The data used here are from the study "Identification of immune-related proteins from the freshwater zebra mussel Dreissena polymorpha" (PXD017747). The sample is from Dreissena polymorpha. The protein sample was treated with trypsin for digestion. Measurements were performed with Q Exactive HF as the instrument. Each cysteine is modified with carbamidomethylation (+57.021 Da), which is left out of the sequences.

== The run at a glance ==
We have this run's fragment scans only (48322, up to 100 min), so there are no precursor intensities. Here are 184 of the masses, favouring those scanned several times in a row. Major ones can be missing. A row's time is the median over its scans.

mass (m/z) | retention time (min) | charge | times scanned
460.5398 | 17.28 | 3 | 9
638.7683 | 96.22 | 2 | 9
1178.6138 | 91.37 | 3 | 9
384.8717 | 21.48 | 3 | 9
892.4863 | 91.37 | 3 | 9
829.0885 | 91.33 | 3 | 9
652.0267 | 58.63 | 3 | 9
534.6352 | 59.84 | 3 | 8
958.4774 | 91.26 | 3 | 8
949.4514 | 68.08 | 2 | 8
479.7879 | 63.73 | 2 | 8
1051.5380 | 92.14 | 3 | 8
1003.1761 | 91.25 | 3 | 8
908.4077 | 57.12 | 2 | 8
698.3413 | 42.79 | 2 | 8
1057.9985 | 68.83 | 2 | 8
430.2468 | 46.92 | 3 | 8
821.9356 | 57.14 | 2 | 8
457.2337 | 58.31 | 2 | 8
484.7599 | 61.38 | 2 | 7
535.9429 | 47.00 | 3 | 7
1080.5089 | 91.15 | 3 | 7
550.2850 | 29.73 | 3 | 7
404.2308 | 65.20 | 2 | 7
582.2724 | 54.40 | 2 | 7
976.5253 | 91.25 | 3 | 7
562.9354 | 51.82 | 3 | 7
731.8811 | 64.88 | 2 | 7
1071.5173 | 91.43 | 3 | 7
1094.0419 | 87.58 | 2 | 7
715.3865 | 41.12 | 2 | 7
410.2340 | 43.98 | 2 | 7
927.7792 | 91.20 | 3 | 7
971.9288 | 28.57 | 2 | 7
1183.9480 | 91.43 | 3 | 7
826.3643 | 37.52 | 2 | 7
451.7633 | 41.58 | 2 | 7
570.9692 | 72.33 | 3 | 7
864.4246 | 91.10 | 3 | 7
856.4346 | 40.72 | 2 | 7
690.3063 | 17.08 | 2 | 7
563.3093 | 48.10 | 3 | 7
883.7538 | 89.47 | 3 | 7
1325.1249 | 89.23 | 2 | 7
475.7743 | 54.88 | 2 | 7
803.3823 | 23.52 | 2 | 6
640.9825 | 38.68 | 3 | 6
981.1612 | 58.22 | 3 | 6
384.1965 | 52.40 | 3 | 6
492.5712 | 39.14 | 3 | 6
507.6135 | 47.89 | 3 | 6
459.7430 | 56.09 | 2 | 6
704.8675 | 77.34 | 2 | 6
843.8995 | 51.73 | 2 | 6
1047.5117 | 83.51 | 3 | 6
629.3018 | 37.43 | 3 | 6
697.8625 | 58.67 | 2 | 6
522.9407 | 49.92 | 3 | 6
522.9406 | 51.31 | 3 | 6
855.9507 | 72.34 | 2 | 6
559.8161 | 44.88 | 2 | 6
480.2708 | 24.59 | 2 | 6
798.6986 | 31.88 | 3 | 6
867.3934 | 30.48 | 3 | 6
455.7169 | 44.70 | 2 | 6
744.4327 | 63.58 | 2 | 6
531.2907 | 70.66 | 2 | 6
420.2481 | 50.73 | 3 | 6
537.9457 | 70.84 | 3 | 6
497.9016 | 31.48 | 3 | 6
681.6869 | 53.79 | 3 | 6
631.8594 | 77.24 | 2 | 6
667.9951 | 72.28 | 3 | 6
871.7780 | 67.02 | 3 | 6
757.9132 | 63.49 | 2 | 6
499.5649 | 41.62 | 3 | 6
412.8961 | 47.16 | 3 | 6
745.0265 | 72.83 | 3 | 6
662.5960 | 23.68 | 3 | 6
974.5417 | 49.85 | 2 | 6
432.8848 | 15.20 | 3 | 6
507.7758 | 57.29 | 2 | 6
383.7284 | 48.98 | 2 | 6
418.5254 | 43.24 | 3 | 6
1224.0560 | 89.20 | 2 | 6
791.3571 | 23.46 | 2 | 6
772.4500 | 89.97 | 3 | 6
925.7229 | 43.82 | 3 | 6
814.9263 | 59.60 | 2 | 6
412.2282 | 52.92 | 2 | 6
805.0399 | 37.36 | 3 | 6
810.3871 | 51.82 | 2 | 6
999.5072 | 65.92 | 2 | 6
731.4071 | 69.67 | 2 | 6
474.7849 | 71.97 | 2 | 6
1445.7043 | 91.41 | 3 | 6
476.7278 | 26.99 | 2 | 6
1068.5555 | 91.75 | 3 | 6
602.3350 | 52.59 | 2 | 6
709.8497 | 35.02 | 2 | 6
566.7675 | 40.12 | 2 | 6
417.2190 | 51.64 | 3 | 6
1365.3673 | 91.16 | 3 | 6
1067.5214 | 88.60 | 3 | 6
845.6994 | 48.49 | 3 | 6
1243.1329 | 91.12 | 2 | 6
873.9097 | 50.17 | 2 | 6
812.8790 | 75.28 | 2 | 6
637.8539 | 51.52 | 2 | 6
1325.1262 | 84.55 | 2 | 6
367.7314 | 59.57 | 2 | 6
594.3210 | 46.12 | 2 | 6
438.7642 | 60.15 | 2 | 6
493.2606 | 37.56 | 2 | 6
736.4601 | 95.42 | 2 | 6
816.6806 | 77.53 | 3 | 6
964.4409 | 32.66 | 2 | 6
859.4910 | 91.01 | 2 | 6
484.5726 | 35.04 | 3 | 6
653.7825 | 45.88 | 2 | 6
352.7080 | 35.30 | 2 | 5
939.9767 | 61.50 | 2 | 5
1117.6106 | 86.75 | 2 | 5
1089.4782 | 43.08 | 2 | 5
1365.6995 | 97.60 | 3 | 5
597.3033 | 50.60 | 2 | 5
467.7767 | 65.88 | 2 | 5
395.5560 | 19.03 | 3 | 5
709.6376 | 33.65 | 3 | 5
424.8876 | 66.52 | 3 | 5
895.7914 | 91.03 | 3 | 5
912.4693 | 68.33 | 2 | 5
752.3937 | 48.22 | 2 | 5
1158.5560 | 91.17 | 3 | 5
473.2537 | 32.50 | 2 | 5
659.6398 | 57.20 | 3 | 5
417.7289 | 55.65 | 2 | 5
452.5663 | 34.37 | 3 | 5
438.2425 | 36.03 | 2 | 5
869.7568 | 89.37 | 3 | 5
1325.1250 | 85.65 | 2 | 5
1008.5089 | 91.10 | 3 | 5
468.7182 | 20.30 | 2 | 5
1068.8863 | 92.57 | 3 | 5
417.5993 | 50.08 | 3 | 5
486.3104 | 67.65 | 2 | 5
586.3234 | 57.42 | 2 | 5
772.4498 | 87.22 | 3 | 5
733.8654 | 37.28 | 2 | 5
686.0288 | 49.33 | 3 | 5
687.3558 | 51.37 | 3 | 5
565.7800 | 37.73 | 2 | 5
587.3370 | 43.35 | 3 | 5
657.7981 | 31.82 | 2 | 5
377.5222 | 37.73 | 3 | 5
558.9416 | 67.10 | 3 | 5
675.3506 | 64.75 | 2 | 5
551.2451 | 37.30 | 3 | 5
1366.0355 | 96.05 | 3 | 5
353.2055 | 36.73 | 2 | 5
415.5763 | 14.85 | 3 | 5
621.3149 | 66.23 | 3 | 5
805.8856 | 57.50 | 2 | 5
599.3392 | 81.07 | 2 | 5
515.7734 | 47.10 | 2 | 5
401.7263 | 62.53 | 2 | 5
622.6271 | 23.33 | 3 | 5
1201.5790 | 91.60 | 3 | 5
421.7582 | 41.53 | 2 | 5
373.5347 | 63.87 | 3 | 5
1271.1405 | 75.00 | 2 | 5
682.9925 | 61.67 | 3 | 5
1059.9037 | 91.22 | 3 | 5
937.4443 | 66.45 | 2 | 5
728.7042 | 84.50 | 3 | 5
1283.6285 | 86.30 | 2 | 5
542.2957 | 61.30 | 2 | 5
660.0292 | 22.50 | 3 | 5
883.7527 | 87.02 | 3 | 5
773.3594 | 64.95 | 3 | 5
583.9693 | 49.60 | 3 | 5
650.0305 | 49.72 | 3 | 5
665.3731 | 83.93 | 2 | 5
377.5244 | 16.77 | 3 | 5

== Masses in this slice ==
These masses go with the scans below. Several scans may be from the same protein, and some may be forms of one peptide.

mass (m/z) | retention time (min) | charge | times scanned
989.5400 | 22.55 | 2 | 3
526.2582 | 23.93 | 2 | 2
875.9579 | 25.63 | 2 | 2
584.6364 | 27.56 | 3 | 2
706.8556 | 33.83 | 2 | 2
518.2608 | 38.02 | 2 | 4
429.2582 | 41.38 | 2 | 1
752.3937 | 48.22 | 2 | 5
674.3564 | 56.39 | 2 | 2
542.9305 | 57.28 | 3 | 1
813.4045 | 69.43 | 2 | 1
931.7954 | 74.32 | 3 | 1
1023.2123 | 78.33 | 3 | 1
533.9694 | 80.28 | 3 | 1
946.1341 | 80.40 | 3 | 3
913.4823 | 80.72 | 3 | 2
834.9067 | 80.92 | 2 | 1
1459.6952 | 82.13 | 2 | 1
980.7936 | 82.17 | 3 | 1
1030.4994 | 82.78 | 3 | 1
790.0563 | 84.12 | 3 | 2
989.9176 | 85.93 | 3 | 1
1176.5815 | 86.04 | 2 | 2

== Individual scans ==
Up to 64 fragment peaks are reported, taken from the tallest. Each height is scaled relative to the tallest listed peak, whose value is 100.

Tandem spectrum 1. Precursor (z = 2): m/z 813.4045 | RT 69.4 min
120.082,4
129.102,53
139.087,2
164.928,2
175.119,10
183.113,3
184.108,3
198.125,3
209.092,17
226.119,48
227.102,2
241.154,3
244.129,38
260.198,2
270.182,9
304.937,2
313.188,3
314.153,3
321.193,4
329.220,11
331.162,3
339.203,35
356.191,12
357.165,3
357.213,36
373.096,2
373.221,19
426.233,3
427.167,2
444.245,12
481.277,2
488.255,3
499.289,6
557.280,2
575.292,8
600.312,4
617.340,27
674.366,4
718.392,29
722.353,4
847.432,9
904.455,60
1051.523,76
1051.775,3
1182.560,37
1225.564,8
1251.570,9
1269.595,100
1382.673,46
Proposed peptide: DKLSMFGETPFPTR
Certainty: 0.99
Other possibilities: -
Fragment annotation: 120.082 (imm(F)), 175.119 (y1+), 226.119 (b2-H2O+), 227.102 (b2-NH3+), 244.129 (b2+), 329.220 (a3+), 339.203 (b3-H2O+), 356.191 (y3-NH3+), 357.213 (b3+), 373.221 (y3+), 426.233 (b4-H2O+), 444.245 (b4+), 557.280 (b5-H2O+), 575.292 (b5+), 600.312 (y5-NH3+), 617.340 (y5+), 718.392 (y6+), 722.353 (b6+), 847.432 (y7+), 904.455 (y8+), 1051.523 (y9+), 1182.560 (y10+), 1269.595 (y11+), 1382.673 (y12+)

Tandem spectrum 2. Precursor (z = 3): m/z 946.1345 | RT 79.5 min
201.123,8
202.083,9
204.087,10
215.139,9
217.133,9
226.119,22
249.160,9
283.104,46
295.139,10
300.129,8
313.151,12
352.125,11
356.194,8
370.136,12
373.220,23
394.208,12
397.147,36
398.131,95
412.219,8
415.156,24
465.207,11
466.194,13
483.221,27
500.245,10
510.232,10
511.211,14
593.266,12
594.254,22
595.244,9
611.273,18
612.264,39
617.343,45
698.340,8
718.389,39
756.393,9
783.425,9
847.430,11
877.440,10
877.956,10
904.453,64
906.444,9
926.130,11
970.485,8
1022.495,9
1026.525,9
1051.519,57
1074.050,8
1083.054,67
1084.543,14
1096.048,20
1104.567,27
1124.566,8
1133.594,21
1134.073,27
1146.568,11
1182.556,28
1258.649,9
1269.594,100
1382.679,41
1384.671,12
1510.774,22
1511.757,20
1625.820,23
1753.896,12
Proposed peptide: unidentified

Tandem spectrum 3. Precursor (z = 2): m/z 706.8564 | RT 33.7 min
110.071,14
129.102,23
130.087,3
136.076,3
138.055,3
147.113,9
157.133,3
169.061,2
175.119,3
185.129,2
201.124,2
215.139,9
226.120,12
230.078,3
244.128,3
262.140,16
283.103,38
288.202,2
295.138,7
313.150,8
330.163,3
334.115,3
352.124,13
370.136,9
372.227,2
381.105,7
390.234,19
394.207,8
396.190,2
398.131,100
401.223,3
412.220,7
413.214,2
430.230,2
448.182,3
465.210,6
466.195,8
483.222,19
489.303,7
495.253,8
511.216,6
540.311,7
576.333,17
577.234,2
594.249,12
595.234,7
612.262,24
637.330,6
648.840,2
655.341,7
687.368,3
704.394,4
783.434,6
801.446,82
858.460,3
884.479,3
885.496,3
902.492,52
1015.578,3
Proposed peptide: [Gln->pyro-Glu]-QGNDITPQSVKDK
Certainty: 0.99
Other possibilities: -
Fragment annotation: 129.102 (y1-H2O+), 130.087 (y1-NH3+), 147.113 (y1+), 169.061 (b2+), 215.139 (internal IT), 226.120 (internal PQ), 230.078 (internal ND), 244.128 (y2-H2O+), 262.140 (y2+), 283.103 (b3+), 295.138 (internal PQS-H2O), 313.150 (internal PQS), 330.163 (internal DIT), 370.136 (a4+), 372.227 (y3-H2O+), 381.105 (b4-NH3+), 390.234 (y3+), 398.131 (b4+), 401.223 (y7++), 412.220 (internal PQSV), 430.230 (internal SVKD), 483.222 (a5+), 489.303 (y4+), 511.216 (b5+), 540.311 (internal PQSVK), 576.333 (y5+), 594.249 (b6-H2O+), 595.234 (b6-NH3+), 612.262 (b6+), 655.341 (internal PQSVKD), 687.368 (y6-NH3+), 704.394 (y6+), 783.434 (y7-H2O+), 801.446 (y7+), 884.479 (y8-H2O+), 902.492 (y8+), 1015.578 (y9+)

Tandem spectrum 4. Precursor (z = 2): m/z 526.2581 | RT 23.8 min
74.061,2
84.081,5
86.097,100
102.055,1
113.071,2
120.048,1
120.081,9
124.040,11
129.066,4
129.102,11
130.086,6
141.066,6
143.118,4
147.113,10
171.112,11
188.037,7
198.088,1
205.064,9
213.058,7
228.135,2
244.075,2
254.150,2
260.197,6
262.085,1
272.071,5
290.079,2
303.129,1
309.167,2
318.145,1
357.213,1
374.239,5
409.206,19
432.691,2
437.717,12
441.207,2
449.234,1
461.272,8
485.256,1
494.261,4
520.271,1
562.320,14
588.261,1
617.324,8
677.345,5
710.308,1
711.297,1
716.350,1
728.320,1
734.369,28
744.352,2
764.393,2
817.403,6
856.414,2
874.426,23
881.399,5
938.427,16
Proposed peptide: IGM[Oxidation]GDTSNLK
Certainty: 0.99
Other possibilities: -
Fragment annotation: 74.061 (imm(T)), 84.081 (imm(K-NH3)), 86.097 (imm(L/I)), 129.102 (y1-H2O+), 130.086 (y1-NH3+), 143.118 (a2+), 147.113 (y1+), 171.112 (b2+), 205.064 (internal GM[Oxidation]), 228.135 (internal NL), 254.150 (b3-CH4SO+), 260.197 (y2+), 262.085 (internal GM[Oxidation]G), 303.129 (internal TSN), 318.145 (b3+), 357.213 (y3-NH3+), 374.239 (y3+), 409.206 (y8-CH4SO++), 432.691 (y8-NH3++), 441.207 (y8++), 461.272 (y4+), 494.261 (parent-CH4SO++), 562.320 (y5+), 677.345 (y6+), 716.350 (y7-H2O+), 728.320 (b8-CH4SO+), 734.369 (y7+), 817.403 (y8-CH4SO+), 874.426 (y9-CH4SO+), 881.399 (y8+), 938.427 (y9+)

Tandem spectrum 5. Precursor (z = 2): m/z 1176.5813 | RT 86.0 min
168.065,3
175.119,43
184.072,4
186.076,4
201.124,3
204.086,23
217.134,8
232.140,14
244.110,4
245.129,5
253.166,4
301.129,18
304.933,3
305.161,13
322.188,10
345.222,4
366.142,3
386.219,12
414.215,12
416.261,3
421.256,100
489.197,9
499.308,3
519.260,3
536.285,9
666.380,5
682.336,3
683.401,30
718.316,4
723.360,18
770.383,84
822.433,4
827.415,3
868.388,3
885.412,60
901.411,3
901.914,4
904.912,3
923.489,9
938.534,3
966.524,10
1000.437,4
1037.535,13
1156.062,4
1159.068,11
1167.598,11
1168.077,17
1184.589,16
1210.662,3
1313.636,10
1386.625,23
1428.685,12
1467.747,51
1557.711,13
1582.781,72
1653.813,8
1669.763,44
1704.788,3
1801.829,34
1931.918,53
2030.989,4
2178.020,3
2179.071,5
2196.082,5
Proposed peptide: GWGIIRPWPFAADDAYDVFR
Certainty: 0.99
Other possibilities: -
Fragment annotation: 175.119 (y1+), 217.134 (internal PF-CO), 244.110 (b2+), 245.129 (internal PF), 301.129 (b3+), 305.161 (y2-NH3+), 322.188 (y2+), 386.219 (a4+), 414.215 (b4+), 421.256 (y3+), 519.260 (y4-NH3+), 536.285 (y4+), 666.380 (b6-NH3+), 683.401 (b6+), 770.383 (y6+), 827.415 (b15++), 868.388 (y7-NH3+), 885.412 (y7+), 904.912 (y15-NH3++), 938.534 (a8+), 966.524 (b8+), 1000.437 (y8+), 1167.598 (parent-H2O++), 1168.077 (parent-NH3++), 1210.662 (b10+), 1386.625 (y12+), 1467.747 (b13+), 1582.781 (b14+), 1653.813 (b15+), 1669.763 (y14+), 1931.918 (b17+), 2030.989 (b18+), 2178.020 (b19+)

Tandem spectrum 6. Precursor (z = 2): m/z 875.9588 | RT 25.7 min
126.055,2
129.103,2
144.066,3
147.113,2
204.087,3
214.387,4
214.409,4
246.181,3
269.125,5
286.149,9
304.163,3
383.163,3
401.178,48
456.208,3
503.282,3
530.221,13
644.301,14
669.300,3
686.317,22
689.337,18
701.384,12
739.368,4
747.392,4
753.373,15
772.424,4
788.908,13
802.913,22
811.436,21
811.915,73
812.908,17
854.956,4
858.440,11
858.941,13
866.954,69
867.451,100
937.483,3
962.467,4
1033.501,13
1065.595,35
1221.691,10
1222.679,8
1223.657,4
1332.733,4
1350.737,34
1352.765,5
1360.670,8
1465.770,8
Proposed peptide: ERDERPPVAPTEQVK
Certainty: 0.99
Other possibilities: -
Fragment annotation: 129.103 (y1-H2O+), 147.113 (y1+), 246.181 (y2+), 269.125 (b2-NH3+), 286.149 (b2+), 383.163 (b3-H2O+), 401.178 (b3+), 456.208 (internal PTEQ), 503.282 (y4+), 530.221 (b4+), 669.300 (b5-NH3+), 686.317 (b5+), 689.337 (b12++), 701.384 (y6+), 753.373 (b13++), 772.424 (y7+), 802.913 (b14++), 811.436 (y14++), 866.954 (parent-H2O++), 867.451 (parent-NH3++), 962.467 (b8-NH3+), 1033.501 (b9-NH3+), 1065.595 (y10+), 1221.691 (y11+), 1332.733 (y12-H2O+), 1350.737 (y12+), 1360.670 (b12-NH3+), 1465.770 (y13+)

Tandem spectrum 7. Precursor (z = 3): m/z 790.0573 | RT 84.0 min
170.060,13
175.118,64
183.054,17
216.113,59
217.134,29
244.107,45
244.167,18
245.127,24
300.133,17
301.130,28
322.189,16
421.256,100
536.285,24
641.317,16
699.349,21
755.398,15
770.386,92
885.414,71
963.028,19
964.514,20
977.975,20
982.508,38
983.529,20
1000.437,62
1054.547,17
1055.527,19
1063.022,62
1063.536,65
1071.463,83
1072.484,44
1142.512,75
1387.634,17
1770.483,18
Relative to scan 5, this peptide measures about 16.00 Da heavier. The peaks in common include scan 5's b3+, y1+, y2+, y3+, y4+, y6+, y7+ and y8+. Shifted by that mass: that scan's b8+ to 982.508.
Proposed peptide: GWGIIRPW[Oxidation]PFAADDAYDVFR
Certainty: 0.55
Other possibilities: GWGIIRP[Oxidation]WPFAADDAYDVFR [0.10]; GWGIIRPWP[Oxidation]FAADDAYDVFR [0.05]; other [0.30]
The doubt is over which residue is modified.
Fragment annotation under the best match: 175.118 (y1+), 216.113 (a2+), 217.134 (internal PF-CO), 244.107 (b2+), 245.127 (internal PF), 300.133 (internal PW[Oxidation]), 301.130 (b3+), 322.189 (y2+), 421.256 (y3+), 536.285 (y4+), 699.349 (y5+), 770.386 (y6+), 885.414 (y7+), 964.514 (b8-H2O+), 977.975 (y16++), 982.508 (b8+), 1000.437 (y8+), 1063.022 (y18++), 1071.463 (y9+), 1142.512 (y10+)

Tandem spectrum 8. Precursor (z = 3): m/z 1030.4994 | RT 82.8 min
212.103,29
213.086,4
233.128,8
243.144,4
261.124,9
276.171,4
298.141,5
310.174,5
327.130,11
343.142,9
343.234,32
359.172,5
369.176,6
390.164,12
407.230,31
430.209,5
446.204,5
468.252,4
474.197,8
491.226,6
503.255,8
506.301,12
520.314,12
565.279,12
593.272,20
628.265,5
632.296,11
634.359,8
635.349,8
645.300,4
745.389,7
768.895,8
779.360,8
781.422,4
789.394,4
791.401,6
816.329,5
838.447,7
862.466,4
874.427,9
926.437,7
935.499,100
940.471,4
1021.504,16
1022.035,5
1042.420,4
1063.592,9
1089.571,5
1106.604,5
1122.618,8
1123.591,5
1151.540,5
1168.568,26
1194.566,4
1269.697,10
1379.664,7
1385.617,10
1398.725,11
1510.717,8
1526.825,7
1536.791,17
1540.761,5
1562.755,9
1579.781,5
Proposed peptide: KNPYEIEFFPNMPDNFK[Carbamyl]PGFGAYPVK
Certainty: 0.90
Other possibilities: -
Fragment annotation: 212.103 (internal NP), 213.086 (internal PD), 233.128 (internal PY-CO), 243.144 (b2+), 261.124 (internal PY), 327.130 (internal PDN), 343.142 (internal PNM), 343.234 (y3+), 359.172 (internal FPN), 390.164 (internal PYE), 430.209 (internal PGFGA), 468.252 (y9++), 474.197 (internal PDNF), 503.255 (b4+), 506.301 (y4+), 593.272 (internal PGFGAY), 632.296 (b5+), 634.359 (y6+), 645.300 (internal PDNFK[Carbamyl]), 745.389 (b6+), 779.360 (internal PYEIEF), 781.422 (y7+), 838.447 (y8+), 874.427 (b7+), 935.499 (y9+), 1021.504 (b8+), 1089.571 (y10-NH3+), 1106.604 (y10+), 1151.540 (b9-NH3+), 1168.568 (b9+), 1379.664 (b11+), 1510.717 (b12+), 1562.755 (y14-NH3+), 1579.781 (y14+)

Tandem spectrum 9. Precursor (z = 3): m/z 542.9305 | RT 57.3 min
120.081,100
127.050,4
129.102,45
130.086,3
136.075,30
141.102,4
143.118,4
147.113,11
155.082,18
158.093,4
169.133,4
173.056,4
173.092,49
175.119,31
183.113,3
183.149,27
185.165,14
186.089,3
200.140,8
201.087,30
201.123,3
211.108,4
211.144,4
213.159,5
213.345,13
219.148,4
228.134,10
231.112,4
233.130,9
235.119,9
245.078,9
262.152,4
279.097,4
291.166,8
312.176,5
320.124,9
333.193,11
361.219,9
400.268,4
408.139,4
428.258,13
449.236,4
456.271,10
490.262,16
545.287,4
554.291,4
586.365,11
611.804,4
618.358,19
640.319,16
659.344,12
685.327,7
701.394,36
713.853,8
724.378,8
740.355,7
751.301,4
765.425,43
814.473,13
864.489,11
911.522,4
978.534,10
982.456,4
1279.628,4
Proposed peptide: AEFGN[Deamidated]ENVFKEVSR
Certainty: 0.98
Other possibilities: -
Fragment annotation: 120.081 (imm(F)), 158.093 (y1-NH3+), 173.056 (internal GN[Deamidated]), 173.092 (a2+), 175.119 (y1+), 201.087 (b2+), 245.078 (internal N[Deamidated]E), 262.152 (y2+), 320.124 (internal FGN[Deamidated]), 361.219 (y3+), 490.262 (y4+), 545.287 (y9-H2O++), 554.291 (y9++), 611.804 (y10++), 618.358 (y5+), 640.319 (y11++), 713.853 (y12++), 765.425 (y6+), 864.489 (y7+), 978.534 (y8+), 1279.628 (y11+)

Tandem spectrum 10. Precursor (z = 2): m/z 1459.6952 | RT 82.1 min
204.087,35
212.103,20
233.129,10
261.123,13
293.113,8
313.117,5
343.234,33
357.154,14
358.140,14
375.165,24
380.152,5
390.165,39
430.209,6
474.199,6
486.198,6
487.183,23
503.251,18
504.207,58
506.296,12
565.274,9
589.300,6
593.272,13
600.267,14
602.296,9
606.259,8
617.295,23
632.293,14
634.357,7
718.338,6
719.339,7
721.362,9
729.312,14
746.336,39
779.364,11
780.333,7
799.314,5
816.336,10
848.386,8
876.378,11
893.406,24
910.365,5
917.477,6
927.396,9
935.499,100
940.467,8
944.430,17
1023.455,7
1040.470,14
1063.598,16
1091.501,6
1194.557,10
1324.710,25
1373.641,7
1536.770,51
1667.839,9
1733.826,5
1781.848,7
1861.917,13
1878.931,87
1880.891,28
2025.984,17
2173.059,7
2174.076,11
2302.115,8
Relative to scan 8, this peptide measures about 171.10 Da lighter. Recurring here: scan 8's y3+, y4+, y6+ and y9+.
Proposed peptide: NPYEIEFFPNMPDNFKPGFGAYPVK
Certainty: 0.99
Other possibilities: -
Fragment annotation: 212.103 (b2+), 233.129 (internal PY-CO), 261.123 (internal PY), 293.113 (internal YE), 343.234 (y3+), 357.154 (b3-H2O+), 358.140 (b3-NH3+), 375.165 (b3+), 390.165 (internal PYE), 430.209 (internal PGFGA), 474.199 (internal PDNF), 486.198 (b4-H2O+), 487.183 (b4-NH3+), 503.251 (internal PYEI), 504.207 (b4+), 506.296 (y4+), 589.300 (a5+), 593.272 (internal PGFGAY), 600.267 (b5-NH3+), 602.296 (internal PDNFK), 617.295 (b5+), 632.293 (internal PYEIE), 634.357 (y6+), 718.338 (a6+), 729.312 (b6-NH3+), 746.336 (b6+), 779.364 (internal PYEIEF), 876.378 (b7-NH3+), 893.406 (b7+), 935.499 (y9+), 1023.455 (b8-NH3+), 1040.470 (b8+), 1063.598 (y10+), 1324.710 (y12+), 1536.770 (y14+), 1667.839 (y15+), 1781.848 (y16+), 1861.917 (y17-NH3+), 1878.931 (y17+), 2025.984 (y18+), 2173.059 (y19+), 2174.076 (y19+ isotope), 2302.115 (y20+)

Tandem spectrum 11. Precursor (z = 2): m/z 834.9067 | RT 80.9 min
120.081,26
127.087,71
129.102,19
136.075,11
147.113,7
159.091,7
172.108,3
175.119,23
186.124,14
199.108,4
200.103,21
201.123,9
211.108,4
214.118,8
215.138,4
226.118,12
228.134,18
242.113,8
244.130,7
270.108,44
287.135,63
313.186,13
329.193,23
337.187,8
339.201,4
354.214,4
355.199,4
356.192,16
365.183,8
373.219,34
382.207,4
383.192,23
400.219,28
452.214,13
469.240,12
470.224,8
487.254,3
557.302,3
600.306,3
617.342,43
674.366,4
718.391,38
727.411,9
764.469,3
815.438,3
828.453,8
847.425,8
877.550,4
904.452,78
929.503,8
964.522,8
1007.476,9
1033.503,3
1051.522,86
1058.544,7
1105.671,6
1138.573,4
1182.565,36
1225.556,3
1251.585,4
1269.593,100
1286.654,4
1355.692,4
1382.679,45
Compared with scan 1, the neutral mass is about 43.00 Da heavier. Recurring here: scan 1's y5+, y6+, y7+, y8+, y9+, y10+, y11+ and y12+. Shifted by that mass: that scan's b2+ to 287.135, b3+ to 400.219, b4+ to 487.254.
Proposed peptide: DK[Carbamyl]LSMFGETPFPTR
Certainty: 0.85
Other possibilities: other [0.15]
Fragment annotation: 120.081 (imm(F)), 175.119 (y1+), 199.108 (internal TP), 201.123 (internal LS), 270.108 (b2-NH3+), 287.135 (b2+), 356.192 (y3-NH3+), 373.219 (y3+), 382.207 (b3-H2O+), 383.192 (b3-NH3+), 400.219 (b3+), 469.240 (b4-H2O+), 470.224 (b4-NH3+), 487.254 (b4+), 617.342 (y5+), 718.391 (y6+), 847.425 (y7+), 904.452 (y8+), 1033.503 (y9-H2O+), 1051.522 (y9+), 1182.565 (y10+), 1251.585 (y11-H2O+), 1269.593 (y11+), 1382.679 (y12+)

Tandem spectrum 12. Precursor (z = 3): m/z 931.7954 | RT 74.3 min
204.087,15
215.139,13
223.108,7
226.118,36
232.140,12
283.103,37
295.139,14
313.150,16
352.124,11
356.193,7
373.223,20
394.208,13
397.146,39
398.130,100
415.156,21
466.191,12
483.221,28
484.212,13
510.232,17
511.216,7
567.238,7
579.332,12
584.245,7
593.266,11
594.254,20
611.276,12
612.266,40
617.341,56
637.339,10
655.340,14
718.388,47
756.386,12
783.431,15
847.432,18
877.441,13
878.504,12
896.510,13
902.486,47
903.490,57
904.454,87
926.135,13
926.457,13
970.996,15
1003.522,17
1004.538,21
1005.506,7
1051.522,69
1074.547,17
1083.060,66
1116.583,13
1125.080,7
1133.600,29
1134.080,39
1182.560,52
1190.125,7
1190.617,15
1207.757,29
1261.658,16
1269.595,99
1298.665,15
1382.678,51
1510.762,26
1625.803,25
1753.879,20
Against scan 1, this peptide measures about 1167.57 Da heavier. Shared peaks include that scan's y5+, y6+, y7+, y8+, y9+, y10+, y11+ and y12+.
Proposed peptide: QGNDITPQSVKDKLSMFGETPFPTR
Certainty: 0.90
Other possibilities: -
Fragment annotation: 215.139 (internal IT), 226.118 (internal PQ), 283.103 (b3-NH3+), 295.139 (internal PQS-H2O), 313.150 (internal PQS), 356.193 (y3-NH3+), 373.223 (y3+), 397.146 (b4-H2O+), 398.130 (b4-NH3+), 415.156 (b4+), 510.232 (b5-H2O+), 511.216 (b5-NH3+), 611.276 (b6-H2O+), 612.266 (b6-NH3+), 617.341 (y5+), 655.340 (internal PQSVKD), 718.388 (y6+), 847.432 (y7+), 904.454 (y8+), 926.135 (parent-NH3+++), 1051.522 (y9+), 1074.547 (y19-NH3++), 1083.060 (y19++), 1182.560 (y10+), 1190.125 (y21++), 1190.617 (y21++ isotope), 1269.595 (y11+), 1382.678 (y12+), 1510.762 (y13+), 1625.803 (y14+)

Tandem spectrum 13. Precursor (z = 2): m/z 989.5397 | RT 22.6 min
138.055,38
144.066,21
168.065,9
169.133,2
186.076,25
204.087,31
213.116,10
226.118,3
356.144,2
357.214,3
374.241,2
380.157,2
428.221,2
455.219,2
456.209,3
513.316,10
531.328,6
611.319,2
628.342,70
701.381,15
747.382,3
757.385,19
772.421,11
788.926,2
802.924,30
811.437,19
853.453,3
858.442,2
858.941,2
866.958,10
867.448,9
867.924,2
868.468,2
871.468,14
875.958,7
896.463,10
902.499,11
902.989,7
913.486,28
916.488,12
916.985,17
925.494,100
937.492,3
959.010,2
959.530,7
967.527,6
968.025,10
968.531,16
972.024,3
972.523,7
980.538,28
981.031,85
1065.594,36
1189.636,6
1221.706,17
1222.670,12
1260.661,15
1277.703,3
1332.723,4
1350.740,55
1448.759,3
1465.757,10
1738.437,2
Against scan 6, the neutral mass is about 227.16 Da heavier. The peaks in common include scan 6's y6+, y7+, y10+, y11+, y12+, y13+ and y14++. Shifted by that mass, divided by the ion's charge: that scan's b2+ to 513.316 (b4+ here), b3+ to 628.342 (b5+ here), b4+ to 757.385 (b6+ here), b5+ to 913.486 (b7+ here), b12++ to 802.924 (b14++ here).
Proposed peptide: VKERDERPPVAPTEQVK
Certainty: 0.98
Other possibilities: -
Fragment annotation: 357.214 (b3+), 374.241 (y3+), 456.209 (internal PTEQ), 513.316 (b4+), 611.319 (b5-NH3+), 628.342 (b5+), 701.381 (y6+), 757.385 (b6+), 772.421 (y7+), 802.924 (b14++), 811.437 (y14++), 858.442 (b15-NH3++), 858.941 (b15-NH3++ isotope), 866.958 (b15++), 867.448 (y15-NH3++), 875.958 (y15++), 896.463 (b7-NH3+), 913.486 (b7+), 916.488 (b16++), 916.985 (b16++ isotope), 980.538 (parent-H2O++), 981.031 (parent-NH3++), 1065.594 (y10+), 1189.636 (b10-NH3+), 1221.706 (y11+), 1260.661 (b11-NH3+), 1277.703 (b11+), 1332.723 (y12-H2O+), 1350.740 (y12+), 1465.757 (y13+)

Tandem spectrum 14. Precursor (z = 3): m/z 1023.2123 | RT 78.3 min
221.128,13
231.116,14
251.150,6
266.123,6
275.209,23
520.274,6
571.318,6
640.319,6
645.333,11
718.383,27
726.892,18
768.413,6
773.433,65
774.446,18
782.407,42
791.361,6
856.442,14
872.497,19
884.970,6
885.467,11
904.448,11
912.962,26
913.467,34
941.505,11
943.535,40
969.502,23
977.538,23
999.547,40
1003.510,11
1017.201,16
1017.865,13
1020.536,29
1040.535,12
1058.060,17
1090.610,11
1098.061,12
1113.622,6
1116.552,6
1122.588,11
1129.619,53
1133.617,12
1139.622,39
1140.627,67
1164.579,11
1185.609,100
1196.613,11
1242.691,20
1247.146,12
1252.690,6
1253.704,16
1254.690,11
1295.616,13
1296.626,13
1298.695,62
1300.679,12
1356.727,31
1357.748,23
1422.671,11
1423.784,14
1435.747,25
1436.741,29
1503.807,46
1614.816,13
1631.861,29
Proposed peptide: TARLEVLTDADLHQFNLWAVPRPEFK isolated at M+1
Certainty: 0.99
Other possibilities: -
Fragment annotation: 251.150 (internal LH), 266.123 (internal HQ), 520.274 (y4+), 571.318 (b5+), 718.383 (b13++), 773.433 (y6+), 782.407 (b14++), 872.497 (y7+), 884.970 (y14++), 885.467 (y14++ isotope), 904.448 (b16-NH3++), 912.962 (b16++), 913.467 (b16++ isotope), 941.505 (y15++), 943.535 (y8+), 969.502 (b17++), 999.547 (b9+), 1017.201 (parent-NH3+++), 1098.061 (b19++), 1129.619 (y9+), 1185.609 (b11+), 1242.691 (y10+), 1298.695 (b12+), 1356.727 (y11+), 1435.747 (b13+), 1436.741 (b13+ isotope), 1503.807 (y12+), 1614.816 (y13-NH3+), 1631.861 (y13+)

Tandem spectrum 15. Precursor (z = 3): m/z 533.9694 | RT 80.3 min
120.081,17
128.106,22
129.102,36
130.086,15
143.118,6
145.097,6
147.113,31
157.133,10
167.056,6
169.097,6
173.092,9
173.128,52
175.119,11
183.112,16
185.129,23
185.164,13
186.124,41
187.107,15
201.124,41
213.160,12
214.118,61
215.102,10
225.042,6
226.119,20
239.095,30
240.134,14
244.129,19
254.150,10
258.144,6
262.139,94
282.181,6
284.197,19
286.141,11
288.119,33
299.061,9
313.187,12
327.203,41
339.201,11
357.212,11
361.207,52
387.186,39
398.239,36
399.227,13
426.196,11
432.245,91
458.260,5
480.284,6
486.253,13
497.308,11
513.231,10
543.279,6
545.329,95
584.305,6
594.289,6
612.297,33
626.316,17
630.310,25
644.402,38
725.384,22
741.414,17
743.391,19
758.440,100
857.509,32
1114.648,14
Proposed peptide: VTADVGSLVNVLAVDK
Certainty: 0.99
Other possibilities: -
Fragment annotation: 129.102 (y1-H2O+), 130.086 (y1-NH3+), 145.097 (internal TA-CO), 147.113 (y1+), 157.133 (internal LA-CO), 173.092 (internal TA), 173.128 (a2+), 183.112 (b2-H2O+), 185.129 (internal LA), 185.164 (internal LV-CO), 186.124 (internal VN-CO), 187.107 (internal DV-CO), 201.124 (b2+), 213.160 (internal LV), 214.118 (internal VN), 215.102 (internal DV), 240.134 (internal GSL-H2O), 244.129 (y2-H2O+), 254.150 (b3-H2O+), 258.144 (internal GSL), 262.139 (y2+), 284.197 (internal VLA), 286.141 (internal ADV), 288.119 (internal TAD), 313.187 (internal VNV), 327.203 (internal LVN), 357.212 (internal VGSL), 361.207 (y3+), 387.186 (b4+), 398.239 (internal NVLA), 432.245 (y4+), 458.260 (a5+), 486.253 (b5+), 543.279 (b6+), 545.329 (y5+), 612.297 (b7-H2O+), 630.310 (b7+), 644.402 (y6+), 725.384 (b8-H2O+), 741.414 (y7-NH3+), 743.391 (b8+), 758.440 (y7+), 857.509 (y8+), 1114.648 (y11+)

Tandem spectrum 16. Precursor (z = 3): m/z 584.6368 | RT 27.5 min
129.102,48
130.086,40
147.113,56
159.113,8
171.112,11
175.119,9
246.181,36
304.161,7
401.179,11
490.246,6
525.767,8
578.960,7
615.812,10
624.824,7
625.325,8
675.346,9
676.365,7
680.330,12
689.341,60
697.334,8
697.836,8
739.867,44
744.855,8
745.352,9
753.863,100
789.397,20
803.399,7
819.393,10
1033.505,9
Relative to scan 6, this peptide measures about 0.99 Da heavier. Shared peaks include that scan's b3+, b12++, y1+ and y2+. Moved by the same mass, divided by the ion's charge: scan 6's b13++ to 753.863, b14++ to 803.399.
Proposed peptide: ERDERPPVAPTEQ[Deamidated]VK
Certainty: 0.99
Other possibilities: -
Fragment annotation: 129.102 (y1-H2O+), 130.086 (y1-NH3+), 147.113 (y1+), 171.112 (internal VA), 246.181 (y2+), 401.179 (b3+), 490.246 (b8++), 525.767 (b9++), 578.960 (parent-NH3+++), 615.812 (b11-H2O++), 624.824 (b11++), 625.325 (b11++ isotope), 676.365 (y12++), 680.330 (b12-H2O++), 689.341 (b12++), 744.855 (b13-H2O++), 745.352 (b13-NH3++), 753.863 (b13++), 803.399 (b14++), 1033.505 (b9-NH3+)

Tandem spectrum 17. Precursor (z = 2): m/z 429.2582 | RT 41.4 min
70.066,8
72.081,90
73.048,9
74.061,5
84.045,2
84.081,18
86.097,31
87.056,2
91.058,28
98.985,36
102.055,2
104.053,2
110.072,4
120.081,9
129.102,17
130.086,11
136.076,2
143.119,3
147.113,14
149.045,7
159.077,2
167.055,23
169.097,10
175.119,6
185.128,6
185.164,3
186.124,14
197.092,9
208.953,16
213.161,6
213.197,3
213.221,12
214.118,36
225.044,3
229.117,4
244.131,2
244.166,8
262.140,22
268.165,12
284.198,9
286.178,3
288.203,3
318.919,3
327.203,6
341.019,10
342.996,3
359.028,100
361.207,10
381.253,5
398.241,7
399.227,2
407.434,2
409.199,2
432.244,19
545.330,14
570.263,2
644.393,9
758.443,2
Relative to scan 15, this peptide measures about 742.38 Da lighter. The peaks in common include scan 15's y1+, y2+, y3+, y4+, y5+, y6+ and y7+.
Proposed peptide: VNVLAVDK
Certainty: 0.99
Other possibilities: -
Fragment annotation: 72.081 (imm(V)), 84.081 (imm(K-NH3)), 86.097 (imm(L/I)), 87.056 (imm(N)), 129.102 (y1-H2O+), 130.086 (y1-NH3+), 147.113 (y1+), 186.124 (a2+), 197.092 (b2-NH3+), 214.118 (b2+), 244.131 (y2-H2O+), 262.140 (y2+), 284.198 (internal VLA), 327.203 (internal NVL), 361.207 (y3+), 398.241 (internal NVLA), 432.244 (y4+), 545.330 (y5+), 644.393 (y6+), 758.443 (y7+)

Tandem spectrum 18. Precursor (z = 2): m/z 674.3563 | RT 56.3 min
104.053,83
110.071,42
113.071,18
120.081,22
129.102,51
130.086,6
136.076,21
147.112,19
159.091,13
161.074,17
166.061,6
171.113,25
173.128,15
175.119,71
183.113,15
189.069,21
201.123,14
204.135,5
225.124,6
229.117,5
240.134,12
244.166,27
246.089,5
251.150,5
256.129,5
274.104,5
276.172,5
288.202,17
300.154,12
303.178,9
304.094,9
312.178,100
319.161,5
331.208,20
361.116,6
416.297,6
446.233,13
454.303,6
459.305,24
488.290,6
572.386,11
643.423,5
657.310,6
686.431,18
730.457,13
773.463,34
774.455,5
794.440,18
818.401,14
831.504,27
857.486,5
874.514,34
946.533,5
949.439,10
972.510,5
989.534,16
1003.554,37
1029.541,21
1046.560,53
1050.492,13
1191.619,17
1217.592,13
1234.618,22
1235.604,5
Proposed peptide: IGMGDTSNLK[Carbamyl]IR
Certainty: 0.90
Other possibilities: -
Fragment annotation: 104.053 (imm(M)), 171.113 (b2+), 175.119 (y1+), 246.089 (internal GMG), 274.104 (internal GDT), 288.202 (y2+), 304.094 (internal MGD), 361.116 (internal GMGD), 459.305 (y3+), 572.386 (y4+), 686.431 (y5+), 773.463 (y6+), 857.486 (y7-NH3+), 874.514 (y7+), 972.510 (y8-NH3+), 989.534 (y8+), 1029.541 (y9-NH3+), 1046.560 (y9+), 1217.592 (y11-NH3+), 1234.618 (y11+)

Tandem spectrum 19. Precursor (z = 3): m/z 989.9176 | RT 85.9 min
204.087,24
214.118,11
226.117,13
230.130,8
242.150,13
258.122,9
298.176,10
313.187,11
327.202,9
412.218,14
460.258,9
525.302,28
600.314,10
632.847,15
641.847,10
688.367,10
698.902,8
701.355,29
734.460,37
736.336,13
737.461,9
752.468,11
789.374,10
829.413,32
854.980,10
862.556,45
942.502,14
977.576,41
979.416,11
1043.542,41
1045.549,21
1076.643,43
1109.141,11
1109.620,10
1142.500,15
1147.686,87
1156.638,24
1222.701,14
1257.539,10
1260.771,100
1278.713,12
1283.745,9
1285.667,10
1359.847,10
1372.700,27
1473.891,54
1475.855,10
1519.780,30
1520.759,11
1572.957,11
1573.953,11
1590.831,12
Proposed peptide: TPVNLKVTADVGSLVNVLAVDKSVLLFR
Certainty: 0.99
Other possibilities: -
Fragment annotation: 214.118 (internal VN), 298.176 (b3+), 313.187 (internal VNV), 327.202 (b6++), 412.218 (b4+), 525.302 (b5+), 632.847 (b13-H2O++), 641.847 (b13++), 734.460 (y6+), 752.468 (b7+), 862.556 (y7+), 977.576 (y8+), 1076.643 (y9+), 1109.141 (b22-NH3++), 1147.686 (y10+), 1260.771 (y11+), 1359.847 (y12+), 1473.891 (y13+), 1572.957 (y14+), 1573.953 (y14+ isotope)

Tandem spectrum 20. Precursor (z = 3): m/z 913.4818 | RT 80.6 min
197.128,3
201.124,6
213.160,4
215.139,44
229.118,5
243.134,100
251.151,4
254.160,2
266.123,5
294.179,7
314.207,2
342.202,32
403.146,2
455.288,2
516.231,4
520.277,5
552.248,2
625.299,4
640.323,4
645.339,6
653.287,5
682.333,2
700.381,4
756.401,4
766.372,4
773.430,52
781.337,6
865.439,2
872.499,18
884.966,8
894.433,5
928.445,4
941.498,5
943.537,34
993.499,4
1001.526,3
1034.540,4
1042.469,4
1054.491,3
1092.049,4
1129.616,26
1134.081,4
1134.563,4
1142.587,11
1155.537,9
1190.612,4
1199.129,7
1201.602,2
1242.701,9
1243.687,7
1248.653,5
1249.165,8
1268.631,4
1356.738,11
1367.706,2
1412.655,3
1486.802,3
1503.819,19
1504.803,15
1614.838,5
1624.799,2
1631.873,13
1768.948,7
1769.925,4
Proposed peptide: LEVLTDADLHQFNLWAVPRPEFK
Certainty: 0.99
Other possibilities: -
Fragment annotation: 197.128 (internal VP), 201.124 (internal EV-CO), 213.160 (internal VL), 215.139 (a2+), 229.118 (internal EV), 243.134 (b2+), 251.151 (internal LH), 254.160 (internal PR), 266.123 (internal HQ), 294.179 (y2+), 314.207 (a3+), 342.202 (b3+), 403.146 (internal TDAD), 455.288 (b4+), 520.277 (y4+), 756.401 (y6-NH3+), 773.430 (y6+), 872.499 (y7+), 884.966 (y14++), 941.498 (y15++), 943.537 (y8+), 1034.540 (y17++), 1092.049 (y18++), 1129.616 (y9+), 1142.587 (y19++), 1190.612 (y20-NH3++), 1199.129 (y20++), 1242.701 (y10+), 1248.653 (y21++), 1249.165 (y21++ isotope), 1356.738 (y11+), 1486.802 (y12-NH3+), 1503.819 (y12+), 1614.838 (y13-NH3+), 1631.873 (y13+), 1768.948 (y14+)

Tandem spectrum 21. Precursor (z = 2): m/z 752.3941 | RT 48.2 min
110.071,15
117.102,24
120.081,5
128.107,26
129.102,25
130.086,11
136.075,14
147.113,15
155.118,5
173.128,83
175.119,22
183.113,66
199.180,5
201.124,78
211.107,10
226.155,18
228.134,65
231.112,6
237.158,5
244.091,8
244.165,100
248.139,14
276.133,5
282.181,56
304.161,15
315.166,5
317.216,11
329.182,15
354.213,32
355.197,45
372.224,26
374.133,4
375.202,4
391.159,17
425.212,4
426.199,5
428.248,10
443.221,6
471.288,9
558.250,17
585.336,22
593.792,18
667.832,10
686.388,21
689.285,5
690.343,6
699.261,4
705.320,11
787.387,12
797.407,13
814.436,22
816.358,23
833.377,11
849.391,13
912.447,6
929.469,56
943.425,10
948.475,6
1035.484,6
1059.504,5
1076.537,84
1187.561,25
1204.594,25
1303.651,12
Proposed peptide: VTVQFDQTNVQPK
Certainty: 0.99
Other possibilities: -
Fragment annotation: 120.081 (imm(F)), 129.102 (y1-H2O+), 130.086 (y1-NH3+), 147.113 (y1+), 173.128 (a2+), 183.113 (b2-H2O+), 201.124 (b2+), 226.155 (y2-H2O+), 228.134 (internal VQ), 244.091 (internal DQ), 244.165 (y2+), 248.139 (internal QF-CO), 276.133 (internal QF), 282.181 (b3-H2O+), 315.166 (internal TNV), 329.182 (internal TVQ), 354.213 (y3-H2O+), 355.197 (y3-NH3+), 372.224 (y3+), 375.202 (internal VQF), 391.159 (internal QFD), 428.248 (b4+), 443.221 (internal QTNV), 471.288 (y4+), 585.336 (y5+), 593.792 (y10-H2O++), 686.388 (y6+), 690.343 (b6+), 797.407 (y7-NH3+), 814.436 (y7+), 912.447 (y8-NH3+), 929.469 (y8+), 1059.504 (y9-NH3+), 1076.537 (y9+), 1187.561 (y10-NH3+), 1204.594 (y10+), 1303.651 (y11+)

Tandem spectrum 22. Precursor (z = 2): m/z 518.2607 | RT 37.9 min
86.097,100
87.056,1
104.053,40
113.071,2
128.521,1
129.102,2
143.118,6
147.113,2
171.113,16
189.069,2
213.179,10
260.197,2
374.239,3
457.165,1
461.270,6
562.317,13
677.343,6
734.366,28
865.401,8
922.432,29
Compared with scan 4, this peptide measures about 15.99 Da lighter. Shared peaks include that scan's b2+, y1+, y2+, y3+, y4+, y5+, y6+ and y7+. Moved by the same mass: that scan's y8+ to 865.401, y9+ to 922.432.
Proposed peptide: IGMGDTSNLK
Certainty: 0.99
Other possibilities: -
Fragment annotation: 86.097 (imm(L/I)), 87.056 (imm(N)), 104.053 (imm(M)), 129.102 (y1-H2O+), 143.118 (a2+), 147.113 (y1+), 171.113 (b2+), 189.069 (internal GM), 260.197 (y2+), 374.239 (y3+), 461.270 (y4+), 562.317 (y5+), 677.343 (y6+), 734.366 (y7+), 865.401 (y8+), 922.432 (y9+)

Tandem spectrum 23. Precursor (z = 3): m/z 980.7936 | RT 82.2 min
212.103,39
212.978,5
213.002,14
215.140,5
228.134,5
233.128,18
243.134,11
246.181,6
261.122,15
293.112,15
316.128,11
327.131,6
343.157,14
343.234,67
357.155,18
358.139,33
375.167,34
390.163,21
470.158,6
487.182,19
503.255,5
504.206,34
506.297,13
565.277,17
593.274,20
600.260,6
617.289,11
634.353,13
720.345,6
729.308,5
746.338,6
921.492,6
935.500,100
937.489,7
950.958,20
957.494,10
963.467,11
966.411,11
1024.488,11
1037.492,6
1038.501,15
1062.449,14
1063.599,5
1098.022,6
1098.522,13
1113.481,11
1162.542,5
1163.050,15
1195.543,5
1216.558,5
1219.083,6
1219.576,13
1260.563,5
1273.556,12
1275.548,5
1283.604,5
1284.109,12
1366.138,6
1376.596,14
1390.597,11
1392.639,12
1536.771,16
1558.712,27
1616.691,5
Proposed peptide: unknown

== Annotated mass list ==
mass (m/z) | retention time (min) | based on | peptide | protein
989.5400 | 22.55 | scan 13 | VKERDERPPVAPTEQVK | Uncharacterized protein (A0A9D4K9F4)
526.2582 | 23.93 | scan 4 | IGM[Oxidation]GDTSNLK | Uncharacterized protein (A0A9D4K9F4)
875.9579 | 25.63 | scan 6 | ERDERPPVAPTEQVK | Uncharacterized protein (A0A9D4K9F4)
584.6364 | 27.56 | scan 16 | ERDERPPVAPTEQ[Deamidated]VK | Uncharacterized protein (A0A9D4K9F4)
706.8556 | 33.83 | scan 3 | [Gln->pyro-Glu]-QGNDITPQSVKDK | Uncharacterized protein (A0A9D4K9F4)
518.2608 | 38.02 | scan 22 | IGMGDTSNLK | Uncharacterized protein (A0A9D4K9F4)
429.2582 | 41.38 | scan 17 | VNVLAVDK | Uncharacterized protein (A0A9D4K9F4)
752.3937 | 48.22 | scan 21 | VTVQFDQTNVQPK | Uncharacterized protein (A0A9D4K9F4)
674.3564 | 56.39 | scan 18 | IGMGDTSNLK[Carbamyl]IR | Uncharacterized protein (A0A9D4K9F4)
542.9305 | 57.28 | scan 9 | AEFGN[Deamidated]ENVFKEVSR | Uncharacterized protein (A0A9D4K9F4)
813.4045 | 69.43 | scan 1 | DKLSMFGETPFPTR | Uncharacterized protein (A0A9D4K9F4)
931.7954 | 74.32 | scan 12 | QGNDITPQSVKDKLSMFGETPFPTR | Uncharacterized protein (A0A9D4K9F4)
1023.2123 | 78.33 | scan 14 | TARLEVLTDADLHQFNLWAVPRPEFK isolated at M+1 | Uncharacterized protein (A0A9D4K9F4)
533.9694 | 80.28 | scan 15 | VTADVGSLVNVLAVDK | Uncharacterized protein (A0A9D4K9F4)
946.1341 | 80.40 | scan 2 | unknown | -
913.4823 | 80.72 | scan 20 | LEVLTDADLHQFNLWAVPRPEFK | Uncharacterized protein (A0A9D4K9F4)
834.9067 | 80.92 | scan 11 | DK[Carbamyl]LSMFGETPFPTR | Uncharacterized protein (A0A9D4K9F4)
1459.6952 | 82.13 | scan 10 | NPYEIEFFPNMPDNFKPGFGAYPVK | Uncharacterized protein (A0A9D4K9F4)
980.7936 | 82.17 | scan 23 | unknown | -
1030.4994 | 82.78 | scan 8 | KNPYEIEFFPNMPDNFK[Carbamyl]PGFGAYPVK | Uncharacterized protein (A0A9D4K9F4)
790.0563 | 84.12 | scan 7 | GWGIIRPW[Oxidation]PFAADDAYDVFR (uncertain) | Uncharacterized protein (A0A9D4K9F4), if the peptide is right
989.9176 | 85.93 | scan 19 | TPVNLKVTADVGSLVNVLAVDKSVLLFR | Uncharacterized protein (A0A9D4K9F4)
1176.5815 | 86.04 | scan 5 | GWGIIRPWPFAADDAYDVFR | Uncharacterized protein (A0A9D4K9F4)

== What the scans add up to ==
- Scans 1, 3, 4, 5, 6, 8, 9, 10, 11, 12, 13, 14, 15, 16, 17, 18, 19, 20, 21 and 22: 17 peptides of Uncharacterized protein (DPMN_108715, A0A9D4K9F4). These scans cover residues 377-402, 405-421, 490-503, 514-525 and 606-717 of its 1146 residues. Scan 7 may belong here too.